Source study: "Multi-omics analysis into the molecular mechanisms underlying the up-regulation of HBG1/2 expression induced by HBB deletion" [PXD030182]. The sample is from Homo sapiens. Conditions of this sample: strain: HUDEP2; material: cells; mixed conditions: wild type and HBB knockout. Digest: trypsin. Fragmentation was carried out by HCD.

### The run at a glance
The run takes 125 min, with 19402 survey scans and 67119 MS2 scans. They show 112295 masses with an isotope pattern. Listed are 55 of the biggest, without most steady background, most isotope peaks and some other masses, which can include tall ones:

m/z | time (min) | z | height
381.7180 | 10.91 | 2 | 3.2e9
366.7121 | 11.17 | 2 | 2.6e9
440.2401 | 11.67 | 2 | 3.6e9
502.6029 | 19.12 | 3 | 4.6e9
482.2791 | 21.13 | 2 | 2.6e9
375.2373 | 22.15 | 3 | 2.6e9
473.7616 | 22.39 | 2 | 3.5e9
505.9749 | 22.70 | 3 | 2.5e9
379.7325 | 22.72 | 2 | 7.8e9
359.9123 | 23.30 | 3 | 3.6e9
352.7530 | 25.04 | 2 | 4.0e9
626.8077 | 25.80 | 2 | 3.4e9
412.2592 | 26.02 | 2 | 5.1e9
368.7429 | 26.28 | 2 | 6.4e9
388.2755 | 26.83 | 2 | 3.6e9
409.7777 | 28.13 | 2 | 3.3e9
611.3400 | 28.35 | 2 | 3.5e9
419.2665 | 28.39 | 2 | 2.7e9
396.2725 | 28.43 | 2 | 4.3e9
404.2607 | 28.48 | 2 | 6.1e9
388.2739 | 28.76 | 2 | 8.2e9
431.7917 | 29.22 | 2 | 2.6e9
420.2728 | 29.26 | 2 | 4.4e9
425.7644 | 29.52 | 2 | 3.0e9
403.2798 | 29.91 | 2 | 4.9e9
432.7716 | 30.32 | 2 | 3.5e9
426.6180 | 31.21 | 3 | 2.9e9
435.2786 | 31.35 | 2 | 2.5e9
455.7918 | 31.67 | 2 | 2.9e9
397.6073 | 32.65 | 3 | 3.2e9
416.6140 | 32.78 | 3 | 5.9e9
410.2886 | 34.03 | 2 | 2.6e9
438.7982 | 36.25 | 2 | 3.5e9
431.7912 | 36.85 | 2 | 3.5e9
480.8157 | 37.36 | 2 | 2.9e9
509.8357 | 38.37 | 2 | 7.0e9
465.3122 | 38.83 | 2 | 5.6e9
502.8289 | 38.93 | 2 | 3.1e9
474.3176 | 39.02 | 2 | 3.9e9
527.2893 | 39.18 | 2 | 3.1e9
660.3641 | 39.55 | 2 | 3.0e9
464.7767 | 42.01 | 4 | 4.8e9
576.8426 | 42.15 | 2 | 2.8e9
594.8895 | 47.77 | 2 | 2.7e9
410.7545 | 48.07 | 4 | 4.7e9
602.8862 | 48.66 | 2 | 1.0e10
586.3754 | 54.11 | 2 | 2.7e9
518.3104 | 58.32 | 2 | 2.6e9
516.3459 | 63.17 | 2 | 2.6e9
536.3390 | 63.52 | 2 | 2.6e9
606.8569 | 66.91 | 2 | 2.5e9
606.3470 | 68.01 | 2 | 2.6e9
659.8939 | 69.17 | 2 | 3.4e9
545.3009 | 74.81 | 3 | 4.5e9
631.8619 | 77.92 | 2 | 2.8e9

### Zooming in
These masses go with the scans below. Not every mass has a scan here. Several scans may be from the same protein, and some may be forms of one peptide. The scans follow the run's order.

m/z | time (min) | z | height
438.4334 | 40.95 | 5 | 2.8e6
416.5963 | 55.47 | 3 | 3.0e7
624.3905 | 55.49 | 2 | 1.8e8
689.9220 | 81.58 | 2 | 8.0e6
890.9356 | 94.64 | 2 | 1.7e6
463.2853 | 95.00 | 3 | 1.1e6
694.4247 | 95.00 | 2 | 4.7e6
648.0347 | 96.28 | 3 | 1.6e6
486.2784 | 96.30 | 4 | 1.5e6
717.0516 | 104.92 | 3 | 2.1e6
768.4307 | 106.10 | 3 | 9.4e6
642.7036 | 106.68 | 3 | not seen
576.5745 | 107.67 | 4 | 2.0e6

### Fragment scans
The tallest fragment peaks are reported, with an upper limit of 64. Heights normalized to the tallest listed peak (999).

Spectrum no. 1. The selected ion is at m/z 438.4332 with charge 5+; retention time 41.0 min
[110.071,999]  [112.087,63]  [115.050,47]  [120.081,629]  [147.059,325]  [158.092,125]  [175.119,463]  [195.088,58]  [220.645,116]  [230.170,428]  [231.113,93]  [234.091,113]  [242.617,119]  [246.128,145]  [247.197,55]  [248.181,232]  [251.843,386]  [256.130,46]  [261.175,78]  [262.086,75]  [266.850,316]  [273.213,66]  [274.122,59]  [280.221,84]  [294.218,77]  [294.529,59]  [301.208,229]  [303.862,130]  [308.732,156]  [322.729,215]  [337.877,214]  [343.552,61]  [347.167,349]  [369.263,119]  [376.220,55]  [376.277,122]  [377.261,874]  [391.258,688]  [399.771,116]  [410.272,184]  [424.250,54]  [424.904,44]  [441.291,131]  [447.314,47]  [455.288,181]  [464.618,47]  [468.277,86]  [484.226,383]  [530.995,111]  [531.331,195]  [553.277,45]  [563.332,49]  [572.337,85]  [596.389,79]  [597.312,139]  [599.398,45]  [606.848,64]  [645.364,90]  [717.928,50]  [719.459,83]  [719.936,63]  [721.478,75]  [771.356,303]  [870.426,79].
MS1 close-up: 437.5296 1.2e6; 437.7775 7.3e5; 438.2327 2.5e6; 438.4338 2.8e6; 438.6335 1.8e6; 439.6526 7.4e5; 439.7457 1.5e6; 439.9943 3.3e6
Peptide: [+229.1629]-K[+229.1629]GHQFSC[+71.0371]VC[+71.0371]LHGDR with an M+1 precursor
Conf.: very likely, 90%
From: ATP-dependent RNA helicase DDX1 (DDX1, Q92499)
Interpreted peaks:
* 110.071 = imm. H
* 391.258 = b3++
* 120.081 = imm. F
* 175.119 = y1+
* 230.170 = tag ion
* 484.226 = y4+
* 347.167 = y3+
* 771.356 = y6+
* 322.729 = b2++
* 455.288 = b4++
* 246.128 = internal-C[+71.0371]V-CO
* 597.312 = y5+
* 303.862 = b4+++
* 158.092 = y1-NH3+
* 242.617 = y4++
* 234.091 = internal-SC[+71.0371]-CO
* 572.337 = b6++
* 870.426 = y7+
* 261.175 = b3+++
* 294.218 = b1++
* 262.086 = internal-SC[+71.0371]
* 112.087 = imm. R-NH3
* 274.122 = internal-C[+71.0371]V
* 195.088 = internal-GH
* 563.332 = b6-H2O++

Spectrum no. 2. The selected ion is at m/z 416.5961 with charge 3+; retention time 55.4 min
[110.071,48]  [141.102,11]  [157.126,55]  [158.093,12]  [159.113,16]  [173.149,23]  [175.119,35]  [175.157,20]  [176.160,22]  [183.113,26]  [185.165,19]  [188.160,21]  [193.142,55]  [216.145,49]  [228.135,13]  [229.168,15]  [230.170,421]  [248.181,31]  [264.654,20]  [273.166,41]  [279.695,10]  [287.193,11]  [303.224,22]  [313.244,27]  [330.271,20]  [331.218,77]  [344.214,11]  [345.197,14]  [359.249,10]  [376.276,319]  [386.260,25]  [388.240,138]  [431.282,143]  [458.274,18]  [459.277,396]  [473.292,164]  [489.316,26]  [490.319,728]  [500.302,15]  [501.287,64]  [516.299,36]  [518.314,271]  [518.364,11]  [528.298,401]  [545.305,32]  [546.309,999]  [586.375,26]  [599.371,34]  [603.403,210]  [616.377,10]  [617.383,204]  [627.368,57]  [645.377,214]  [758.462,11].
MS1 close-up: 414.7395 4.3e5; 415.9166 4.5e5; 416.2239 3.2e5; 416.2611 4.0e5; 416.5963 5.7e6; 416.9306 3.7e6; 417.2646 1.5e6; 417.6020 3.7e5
Peptide: (tmt)-TGASVLNK(tmt)
Conf.: near certain, 99%
From: ATP-dependent RNA helicase DDX1 (DDX1, Q92499)
Interpreted peaks:
* 546.309 = b4+
* 490.319 = y2+
* 230.170 = tag ion
* 528.298 = b4-H2O+
* 459.277 = b3+
* 376.276 = y1+
* 518.314 = a4+
* 645.377 = b5+
* 603.403 = y3+
* 617.383 = a5+
* 473.292 = y2-NH3+
* 431.282 = a3+
* 388.240 = b2+
* 331.218 = b1+
* 627.368 = b5-H2O+
* 586.375 = y3-NH3+
* 303.224 = a1+
* 228.135 = internal-LN
* 758.462 = b6+
* 359.249 = y1-NH3+

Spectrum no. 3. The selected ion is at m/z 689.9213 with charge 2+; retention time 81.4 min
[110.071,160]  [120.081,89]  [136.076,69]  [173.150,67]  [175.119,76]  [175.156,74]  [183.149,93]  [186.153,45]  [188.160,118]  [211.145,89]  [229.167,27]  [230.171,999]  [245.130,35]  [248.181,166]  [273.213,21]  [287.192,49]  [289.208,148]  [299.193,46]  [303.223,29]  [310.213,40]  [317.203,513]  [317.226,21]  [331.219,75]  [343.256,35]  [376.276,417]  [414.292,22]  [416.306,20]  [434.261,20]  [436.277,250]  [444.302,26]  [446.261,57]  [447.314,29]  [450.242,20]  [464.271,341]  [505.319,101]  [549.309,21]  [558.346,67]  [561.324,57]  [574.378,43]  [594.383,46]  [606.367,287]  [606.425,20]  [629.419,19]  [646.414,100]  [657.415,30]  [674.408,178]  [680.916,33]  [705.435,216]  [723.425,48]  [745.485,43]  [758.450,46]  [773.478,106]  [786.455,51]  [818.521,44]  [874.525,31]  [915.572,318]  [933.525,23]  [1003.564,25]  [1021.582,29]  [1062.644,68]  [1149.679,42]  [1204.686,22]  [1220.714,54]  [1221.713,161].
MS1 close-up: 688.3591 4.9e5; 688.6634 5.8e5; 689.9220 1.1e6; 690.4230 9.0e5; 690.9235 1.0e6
Peptide: (tmt)-SFPIVTEK(tmt)
Conf.: near certain, 99%
From: N-acetyltransferase ESCO2 (ESCO2, Q56NI9)
Interpreted peaks:
* 230.171 = tag ion
* 317.203 = b1+
* 376.276 = y1+
* 464.271 = b2+
* 915.572 = y6+
* 606.367 = y3+
* 436.277 = a2+
* 705.435 = y4+
* 674.408 = b4+
* 289.208 = a1+
* 773.478 = b5+
* 505.319 = y2+
* 646.414 = a4+
* 183.149 = internal-PI-CO
* 211.145 = internal-PI
* 120.081 = imm. F
* 1062.644 = y7+
* 561.324 = b3+
* 446.261 = b2-H2O+
* 818.521 = y5+
* 745.485 = a5+
* 310.213 = internal-PIV
* 245.130 = internal-FP
* 680.916 = parent-H2O++
* 874.525 = b6+
* 1003.564 = b7+
Probable second peptide in the scan: (tmt)-TINVEFAK(tmt), charge 2, m/z 690.42; its peaks: b2+ 444.302, y2+ 447.314, b3+ 558.346, y3+ 594.383, b4+ 657.415, y4+ 723.425, b5+ 786.455, b6+ 933.525

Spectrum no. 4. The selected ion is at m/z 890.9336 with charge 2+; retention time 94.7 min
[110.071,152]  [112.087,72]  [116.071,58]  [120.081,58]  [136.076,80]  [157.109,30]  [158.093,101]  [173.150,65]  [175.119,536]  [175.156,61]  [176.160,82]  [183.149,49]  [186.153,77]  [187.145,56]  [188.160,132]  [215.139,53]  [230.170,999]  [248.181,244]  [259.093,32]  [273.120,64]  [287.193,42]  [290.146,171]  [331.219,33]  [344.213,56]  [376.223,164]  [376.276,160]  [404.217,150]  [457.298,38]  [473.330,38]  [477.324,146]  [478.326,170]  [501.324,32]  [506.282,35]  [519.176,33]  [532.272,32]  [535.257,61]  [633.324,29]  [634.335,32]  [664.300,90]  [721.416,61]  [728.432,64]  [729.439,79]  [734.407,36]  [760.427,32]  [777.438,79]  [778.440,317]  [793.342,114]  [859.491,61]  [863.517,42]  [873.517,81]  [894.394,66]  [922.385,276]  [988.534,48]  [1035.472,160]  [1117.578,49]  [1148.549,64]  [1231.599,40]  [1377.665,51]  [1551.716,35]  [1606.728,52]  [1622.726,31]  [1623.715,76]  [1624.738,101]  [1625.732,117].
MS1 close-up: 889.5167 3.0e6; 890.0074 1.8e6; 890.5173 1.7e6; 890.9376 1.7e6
Peptide: [+229.1629]-C[+71.0371]MEEELLTIEDR
Conf.: very likely, 90%
From: Interferon-induced helicase C domain-containing protein 1 (IFIH1, Q9BYX4)
Interpreted peaks:
* 230.170 = tag ion
* 175.119 = y1+
* 922.385 = b5+
* 290.146 = y2+
* 376.223 = a1+
* 1035.472 = b6+
* 404.217 = b1+
* 793.342 = b4+
* 158.093 = y1-NH3+
* 664.300 = b3+
* 112.087 = imm. R-NH3
* 894.394 = a5+
* 1148.549 = b7+
* 273.120 = y2-NH3+
* 859.491 = y7+
* 535.257 = b2+
* 1377.665 = y11+
* 1117.578 = y9+
* 988.534 = y8+
* 1231.599 = b8-H2O+
* 519.176 = internal-MEEE
* 532.272 = y4+
* 157.109 = y1-H2O+
* 633.324 = y5+

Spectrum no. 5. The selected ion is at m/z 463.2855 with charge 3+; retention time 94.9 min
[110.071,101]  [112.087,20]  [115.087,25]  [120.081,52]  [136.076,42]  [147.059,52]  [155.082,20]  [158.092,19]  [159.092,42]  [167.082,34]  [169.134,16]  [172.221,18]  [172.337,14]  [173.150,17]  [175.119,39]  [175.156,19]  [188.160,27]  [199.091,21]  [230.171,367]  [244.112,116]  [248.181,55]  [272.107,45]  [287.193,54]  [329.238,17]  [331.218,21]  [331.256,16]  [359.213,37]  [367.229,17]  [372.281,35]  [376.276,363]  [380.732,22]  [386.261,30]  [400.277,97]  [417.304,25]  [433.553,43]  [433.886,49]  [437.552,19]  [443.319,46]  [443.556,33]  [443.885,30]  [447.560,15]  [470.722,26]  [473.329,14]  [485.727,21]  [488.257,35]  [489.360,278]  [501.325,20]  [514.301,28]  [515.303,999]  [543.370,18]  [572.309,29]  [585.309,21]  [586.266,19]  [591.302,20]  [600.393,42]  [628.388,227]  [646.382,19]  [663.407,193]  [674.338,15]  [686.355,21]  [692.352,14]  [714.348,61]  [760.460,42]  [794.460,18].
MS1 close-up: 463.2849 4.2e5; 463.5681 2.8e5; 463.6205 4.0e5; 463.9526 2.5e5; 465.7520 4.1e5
Peptide: [+229.1629]-GLDLPC[+71.0371]LK[+229.1629]
Conf.: very likely, 90%
From: Interferon-induced helicase C domain-containing protein 1 (IFIH1, Q9BYX4)
Interpreted peaks:
* 515.303 = b3+
* 230.171 = tag ion
* 376.276 = y1+
* 489.360 = y2+
* 628.388 = b4+
* 663.407 = y3+
* 244.112 = internal-PC[+71.0371]-CO
* 400.277 = b2+
* 287.193 = b1+
* 272.107 = internal-PC[+71.0371]
* 760.460 = y4+
* 600.393 = a4+
* 372.281 = a2+
* 380.732 = y4++
* 646.382 = y3-NH3+

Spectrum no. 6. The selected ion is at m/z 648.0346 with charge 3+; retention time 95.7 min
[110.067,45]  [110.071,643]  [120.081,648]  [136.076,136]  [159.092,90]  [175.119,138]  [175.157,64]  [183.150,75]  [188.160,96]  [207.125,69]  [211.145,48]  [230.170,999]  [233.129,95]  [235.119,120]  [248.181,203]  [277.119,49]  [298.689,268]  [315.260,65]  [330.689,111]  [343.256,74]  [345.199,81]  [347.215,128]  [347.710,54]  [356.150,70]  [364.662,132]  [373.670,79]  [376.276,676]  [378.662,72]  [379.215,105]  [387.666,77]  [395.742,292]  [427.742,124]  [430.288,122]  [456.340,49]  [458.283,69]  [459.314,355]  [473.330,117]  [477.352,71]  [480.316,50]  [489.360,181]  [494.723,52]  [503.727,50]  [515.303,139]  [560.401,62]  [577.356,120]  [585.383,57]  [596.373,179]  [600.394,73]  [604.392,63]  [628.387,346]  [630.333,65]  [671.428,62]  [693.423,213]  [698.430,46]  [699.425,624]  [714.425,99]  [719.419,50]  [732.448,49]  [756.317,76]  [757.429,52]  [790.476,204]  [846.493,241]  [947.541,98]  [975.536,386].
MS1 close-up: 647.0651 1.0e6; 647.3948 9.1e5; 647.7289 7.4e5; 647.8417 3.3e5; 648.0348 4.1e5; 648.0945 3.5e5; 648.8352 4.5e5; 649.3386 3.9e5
Peptide: (tmt)-DLGLAFEIPPHM(ox)K(tmt)
Conf.: near certain, 99%
From: ATP-dependent RNA helicase DDX1 (DDX1, Q92499)
Interpreted peaks:
* 230.170 = tag ion
* 376.276 = y1+
* 120.081 = imm. F
* 110.071 = imm. H
* 699.425 = b5+
* 975.536 = b7+
* 459.314 = y2-CH4SO+
* 628.387 = b4+
* 395.742 = y5-CH4SO++
* 298.689 = y3-CH4SO++
* 846.493 = b6+
* 693.423 = y4-CH4SO+
* 790.476 = y5-CH4SO+
* 596.373 = y3-CH4SO+
* 515.303 = b3+
* 347.215 = y4-CH4SO++
* 427.742 = y5++
* 430.288 = a2+
* 235.119 = internal-PH
* 330.689 = y3++
* 379.215 = y4++
* 947.541 = a7+
* 345.199 = b1+
* 183.150 = internal-IP-CO
* 600.394 = a4+
* 458.283 = b2+
* 207.125 = internal-PH-CO
* 671.428 = a5+
* 757.429 = y4+
* 277.119 = internal-FE
* 211.145 = internal-IP

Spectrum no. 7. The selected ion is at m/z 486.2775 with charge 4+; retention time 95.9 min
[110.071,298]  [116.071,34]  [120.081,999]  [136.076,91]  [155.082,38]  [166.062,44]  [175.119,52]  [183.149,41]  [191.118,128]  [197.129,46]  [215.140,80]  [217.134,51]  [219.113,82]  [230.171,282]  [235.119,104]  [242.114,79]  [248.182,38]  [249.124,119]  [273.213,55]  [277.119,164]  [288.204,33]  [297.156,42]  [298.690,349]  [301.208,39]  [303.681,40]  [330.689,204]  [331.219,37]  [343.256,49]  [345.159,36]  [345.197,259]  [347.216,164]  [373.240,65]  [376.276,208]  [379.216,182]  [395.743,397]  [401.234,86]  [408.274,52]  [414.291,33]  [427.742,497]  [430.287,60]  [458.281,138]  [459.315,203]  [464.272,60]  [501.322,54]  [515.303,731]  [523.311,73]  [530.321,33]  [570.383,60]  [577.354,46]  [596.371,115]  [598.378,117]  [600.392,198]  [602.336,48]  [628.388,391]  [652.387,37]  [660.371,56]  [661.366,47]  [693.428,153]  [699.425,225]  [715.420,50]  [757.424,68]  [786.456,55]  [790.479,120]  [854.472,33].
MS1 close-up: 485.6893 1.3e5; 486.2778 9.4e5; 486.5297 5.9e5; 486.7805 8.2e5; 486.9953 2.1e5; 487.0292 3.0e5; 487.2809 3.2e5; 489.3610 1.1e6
Same neutral mass as scan 6, in a different charge state and at about the same time. Recurring here: that scan's b3+, b4+, b5+, y1+, y3++, y4+, y4++ and y5++.
Peptide: (tmt)-DLGLAFEIPPHM(ox)K(tmt)
Conf.: near certain, 99%
From: ATP-dependent RNA helicase DDX1 (DDX1, Q92499)
Interpreted peaks:
* 120.081 = imm. F
* 515.303 = b3+
* 427.742 = y5++
* 395.743 = y5-CH4SO++
* 628.388 = b4+
* 298.690 = y3-CH4SO++
* 110.071 = imm. H
* 230.171 = tag ion
* 345.197 = b1+
* 699.425 = b5+
* 376.276 = y1+
* 330.689 = y3++
* 459.315 = y2-CH4SO+
* 600.392 = a4+
* 379.216 = y4++
* 347.216 = y4-CH4SO++
* 277.119 = internal-FE
* 693.428 = y4-CH4SO+
* 458.281 = b2+
* 191.118 = internal-AF-CO
* 790.479 = y5-CH4SO+
* 249.124 = internal-FE-CO
* 596.371 = y3-CH4SO+
* 235.119 = internal-PH
* 219.113 = internal-AF
* 523.311 = y2+
* 757.424 = y4+
* 430.287 = a2+
* 660.371 = y3+
* 854.472 = y5+

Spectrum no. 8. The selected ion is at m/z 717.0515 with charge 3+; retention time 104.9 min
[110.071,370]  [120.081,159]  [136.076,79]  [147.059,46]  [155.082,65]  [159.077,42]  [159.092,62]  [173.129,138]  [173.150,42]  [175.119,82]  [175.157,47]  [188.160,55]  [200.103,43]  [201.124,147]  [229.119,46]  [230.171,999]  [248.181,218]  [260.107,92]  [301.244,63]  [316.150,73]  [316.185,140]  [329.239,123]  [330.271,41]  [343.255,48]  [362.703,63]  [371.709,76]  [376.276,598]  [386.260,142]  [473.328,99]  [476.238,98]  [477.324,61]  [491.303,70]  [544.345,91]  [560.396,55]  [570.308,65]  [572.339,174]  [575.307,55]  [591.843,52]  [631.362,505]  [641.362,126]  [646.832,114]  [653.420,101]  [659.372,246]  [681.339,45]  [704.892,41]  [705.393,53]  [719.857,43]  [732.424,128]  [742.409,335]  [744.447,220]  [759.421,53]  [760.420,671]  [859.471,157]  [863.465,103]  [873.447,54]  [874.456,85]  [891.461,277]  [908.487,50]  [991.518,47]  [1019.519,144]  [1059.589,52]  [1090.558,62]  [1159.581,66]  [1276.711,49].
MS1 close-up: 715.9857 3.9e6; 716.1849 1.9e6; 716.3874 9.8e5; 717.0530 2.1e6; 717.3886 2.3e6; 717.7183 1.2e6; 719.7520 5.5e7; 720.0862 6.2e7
Peptide: (tmt)-VGWSTMQASLDLGT(-h2o)DK(tmt)
Conf.: very likely, 85%
Could also be: another sequence or form - long shot, 15%
From: ATP-dependent RNA helicase DDX1 (DDX1, Q92499)
Interpreted peaks:
* 230.171 = tag ion
* 760.420 = b5+
* 376.276 = y1+
* 631.362 = y4+
* 742.409 = b5-H2O+
* 891.461 = b6+
* 659.372 = b4+
* 744.447 = y5+
* 572.339 = b3+
* 859.471 = y6+
* 201.124 = internal-SL
* 1019.519 = b7+
* 386.260 = b2+
* 316.185 = y4++
* 173.129 = internal-SL-CO
* 732.424 = a5+
* 641.362 = b4-H2O+
* 329.239 = b1+
* 863.465 = a6+
* 260.107 = internal-MQ
* 544.345 = a3+
* 316.150 = internal-SLD
* 491.303 = y2+
* 1159.581 = b9-H2O+
* 301.244 = a1+
* 159.092 = imm. W
* 1090.558 = b8+
* 873.447 = b6-H2O+
* 1059.589 = y8+
* 991.518 = a7+
* 229.119 = internal-LD
* 200.103 = internal-QA
* 159.077 = internal-AS

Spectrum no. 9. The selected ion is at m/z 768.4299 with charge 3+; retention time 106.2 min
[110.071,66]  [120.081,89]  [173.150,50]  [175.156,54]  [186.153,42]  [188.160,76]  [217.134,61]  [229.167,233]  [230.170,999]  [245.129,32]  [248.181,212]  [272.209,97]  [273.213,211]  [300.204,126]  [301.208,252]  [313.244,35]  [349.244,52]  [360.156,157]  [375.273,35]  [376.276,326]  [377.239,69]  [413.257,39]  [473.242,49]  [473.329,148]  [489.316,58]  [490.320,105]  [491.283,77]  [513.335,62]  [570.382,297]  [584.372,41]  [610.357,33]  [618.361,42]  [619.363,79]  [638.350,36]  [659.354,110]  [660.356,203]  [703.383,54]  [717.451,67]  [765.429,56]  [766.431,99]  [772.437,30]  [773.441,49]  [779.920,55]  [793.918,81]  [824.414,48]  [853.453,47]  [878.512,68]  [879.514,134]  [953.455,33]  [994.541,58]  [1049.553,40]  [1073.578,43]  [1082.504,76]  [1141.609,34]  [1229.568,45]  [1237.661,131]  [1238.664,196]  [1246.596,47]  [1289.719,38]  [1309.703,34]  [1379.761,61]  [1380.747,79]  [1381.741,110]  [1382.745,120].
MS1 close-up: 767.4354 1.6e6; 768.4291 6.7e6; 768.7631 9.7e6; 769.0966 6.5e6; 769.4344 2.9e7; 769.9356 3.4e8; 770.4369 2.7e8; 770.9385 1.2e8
Peptide: (tmt)-FNFGEEEFK(tmt)FPPK(tmt)
Conf.: near certain, 99%
From: ATP-dependent RNA helicase DDX1 (DDX1, Q92499)
Interpreted peaks:
* 230.170 = tag ion
* 376.276 = y1+
* 570.382 = y3+
* 473.329 = y2+
* 120.081 = imm. F
* 793.918 = b9++
* 491.283 = b2+
* 1082.504 = b7+
* 377.239 = b1+
* 717.451 = y4+
* 349.244 = a1+
* 824.414 = b5+
* 1229.568 = b8+
* 638.350 = b3+
* 953.455 = b6+
* 610.357 = a3+

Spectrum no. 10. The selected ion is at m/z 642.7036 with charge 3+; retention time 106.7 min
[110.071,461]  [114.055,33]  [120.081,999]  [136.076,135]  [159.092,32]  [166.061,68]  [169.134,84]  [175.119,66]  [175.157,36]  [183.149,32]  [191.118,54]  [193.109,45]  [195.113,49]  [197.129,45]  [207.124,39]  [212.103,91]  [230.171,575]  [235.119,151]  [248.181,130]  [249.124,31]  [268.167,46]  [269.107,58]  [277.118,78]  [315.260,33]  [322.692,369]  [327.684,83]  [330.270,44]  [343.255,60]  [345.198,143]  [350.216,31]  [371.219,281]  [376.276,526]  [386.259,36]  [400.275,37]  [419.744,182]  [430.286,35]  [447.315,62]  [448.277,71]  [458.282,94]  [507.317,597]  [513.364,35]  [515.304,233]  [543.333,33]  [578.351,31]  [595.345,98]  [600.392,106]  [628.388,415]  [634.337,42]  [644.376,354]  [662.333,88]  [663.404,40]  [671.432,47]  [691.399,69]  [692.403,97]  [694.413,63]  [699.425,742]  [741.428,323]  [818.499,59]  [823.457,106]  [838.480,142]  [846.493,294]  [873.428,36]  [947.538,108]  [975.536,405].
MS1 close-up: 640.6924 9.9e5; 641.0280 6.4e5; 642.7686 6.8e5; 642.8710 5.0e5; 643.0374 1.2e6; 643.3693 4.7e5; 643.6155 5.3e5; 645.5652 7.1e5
Against scan 7, this peptide measures about 15.99 Da lighter. Recurring here: scan 7's b1+, b2+, b3+, b4+, b5+ and y1+. Shifted by that mass, divided by the ion's charge: that scan's y2+ to 507.317, y3+ to 644.376, y3++ to 322.692, y4+ to 741.428, y4++ to 371.219.
Peptide: (tmt)-DLGLAFEIPPHMK(tmt)
Conf.: near certain, 99%
From: ATP-dependent RNA helicase DDX1 (DDX1, Q92499)
Interpreted peaks:
* 120.081 = imm. F
* 699.425 = b5+
* 507.317 = y2+
* 230.171 = tag ion
* 376.276 = y1+
* 110.071 = imm. H
* 628.388 = b4+
* 975.536 = b7+
* 322.692 = y3++
* 644.376 = y3+
* 741.428 = y4+
* 846.493 = b6+
* 371.219 = y4++
* 515.304 = b3+
* 419.744 = y5++
* 235.119 = internal-PH
* 345.198 = b1+
* 838.480 = y5+
* 947.538 = a7+
* 600.392 = a4+
* 458.282 = b2+
* 277.118 = internal-FE
* 818.499 = a6+
* 269.107 = internal-HM
* 195.113 = internal-PP
* 671.432 = a5+
* 207.124 = internal-PH-CO
* 430.286 = a2+
* 249.124 = internal-FE-CO

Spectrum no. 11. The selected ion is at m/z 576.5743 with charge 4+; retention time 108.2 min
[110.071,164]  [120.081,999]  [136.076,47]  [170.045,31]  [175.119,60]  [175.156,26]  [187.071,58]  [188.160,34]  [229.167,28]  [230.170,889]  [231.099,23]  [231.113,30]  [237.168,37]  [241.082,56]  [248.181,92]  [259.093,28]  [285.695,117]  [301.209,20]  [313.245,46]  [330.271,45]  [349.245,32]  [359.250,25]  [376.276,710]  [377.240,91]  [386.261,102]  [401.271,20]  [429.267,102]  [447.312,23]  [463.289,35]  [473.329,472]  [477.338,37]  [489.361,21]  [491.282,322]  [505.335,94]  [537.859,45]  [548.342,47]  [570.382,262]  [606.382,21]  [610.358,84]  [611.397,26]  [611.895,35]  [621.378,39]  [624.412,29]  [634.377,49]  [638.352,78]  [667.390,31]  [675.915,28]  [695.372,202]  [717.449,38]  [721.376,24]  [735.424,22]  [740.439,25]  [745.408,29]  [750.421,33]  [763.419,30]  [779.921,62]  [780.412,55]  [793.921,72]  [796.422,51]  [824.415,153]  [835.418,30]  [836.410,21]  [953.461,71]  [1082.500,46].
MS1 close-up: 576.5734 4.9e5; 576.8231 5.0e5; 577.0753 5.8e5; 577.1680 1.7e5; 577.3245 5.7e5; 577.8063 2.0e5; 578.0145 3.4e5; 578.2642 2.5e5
Same neutral mass as scan 9, in a different charge state, but 2 min later. The peaks in common include scan 9's b5+, b6+, b7+, b9++, y1+, y2+, y3+ and y4+.
Peptide: (tmt)-FNFGEEEFK(tmt)FPPK(tmt)
Conf.: near certain, 99%
From: ATP-dependent RNA helicase DDX1 (DDX1, Q92499)
Interpreted peaks:
* 120.081 = imm. F
* 230.170 = tag ion
* 376.276 = y1+
* 473.329 = y2+
* 491.282 = b2+
* 570.382 = y3+
* 695.372 = b4+
* 824.415 = b5+
* 285.695 = y3++
* 505.335 = internal-FK(tmt)
* 377.240 = b1+
* 610.358 = a3+
* 638.352 = b3+
* 793.921 = b9++
* 953.461 = b6+
* 187.071 = internal-GE
* 241.082 = internal-EE-H2O
* 796.422 = a5+
* 634.377 = internal-EFK(tmt)
* 1082.500 = b7+
* 537.859 = y5++
* 717.449 = y4+
* 477.338 = internal-FK(tmt)-CO
* 237.168 = y2++
* 611.895 = y6++ iso1
* 463.289 = a2+
* 349.245 = a1+
* 763.419 = internal-EEFK(tmt)
* 259.093 = internal-EE
* 675.915 = y7++
* 611.397 = y6++
* 740.439 = y8++
* 359.250 = y1-NH3+
* 231.099 = internal-EE-CO

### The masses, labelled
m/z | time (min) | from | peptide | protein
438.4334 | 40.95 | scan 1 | [+229.1629]-K[+229.1629]GHQFSC[+71.0371]VC[+71.0371]LHGDR with an M+1 precursor | DDX1
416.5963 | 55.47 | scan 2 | (tmt)-TGASVLNK(tmt) | DDX1
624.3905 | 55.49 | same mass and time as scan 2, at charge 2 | (tmt)-TGASVLNK(tmt) | DDX1
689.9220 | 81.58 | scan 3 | (tmt)-SFPIVTEK(tmt) | ESCO2
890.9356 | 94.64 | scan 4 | [+229.1629]-C[+71.0371]MEEELLTIEDR | IFIH1
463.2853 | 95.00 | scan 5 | [+229.1629]-GLDLPC[+71.0371]LK[+229.1629] | IFIH1
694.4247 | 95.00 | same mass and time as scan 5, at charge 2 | [+229.1629]-GLDLPC[+71.0371]LK[+229.1629] | IFIH1
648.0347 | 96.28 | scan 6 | (tmt)-DLGLAFEIPPHM(ox)K(tmt) | DDX1
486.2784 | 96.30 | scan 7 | (tmt)-DLGLAFEIPPHM(ox)K(tmt) | DDX1
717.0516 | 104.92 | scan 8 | (tmt)-VGWSTMQASLDLGT(-h2o)DK(tmt) | DDX1
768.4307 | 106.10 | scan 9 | (tmt)-FNFGEEEFK(tmt)FPPK(tmt) | DDX1
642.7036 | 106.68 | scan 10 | (tmt)-DLGLAFEIPPHMK(tmt) | DDX1
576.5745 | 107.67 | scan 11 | (tmt)-FNFGEEEFK(tmt)FPPK(tmt) | DDX1

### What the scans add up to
- Scans 1, 2, 6, 7, 8, 9, 10 and 11: 5 peptides of ATP-dependent RNA helicase DDX1 (DDX1, Q92499). These scans cover residues 83-90, 147-162, 211-223, 240-252 and 536-549 of its 740 residues.
- Scans 4 and 5: 2 peptides of Interferon-induced helicase C domain-containing protein 1 (IFIH1, Q9BYX4). These scans cover residues 138-149 and 976-983 of its 1025 residues.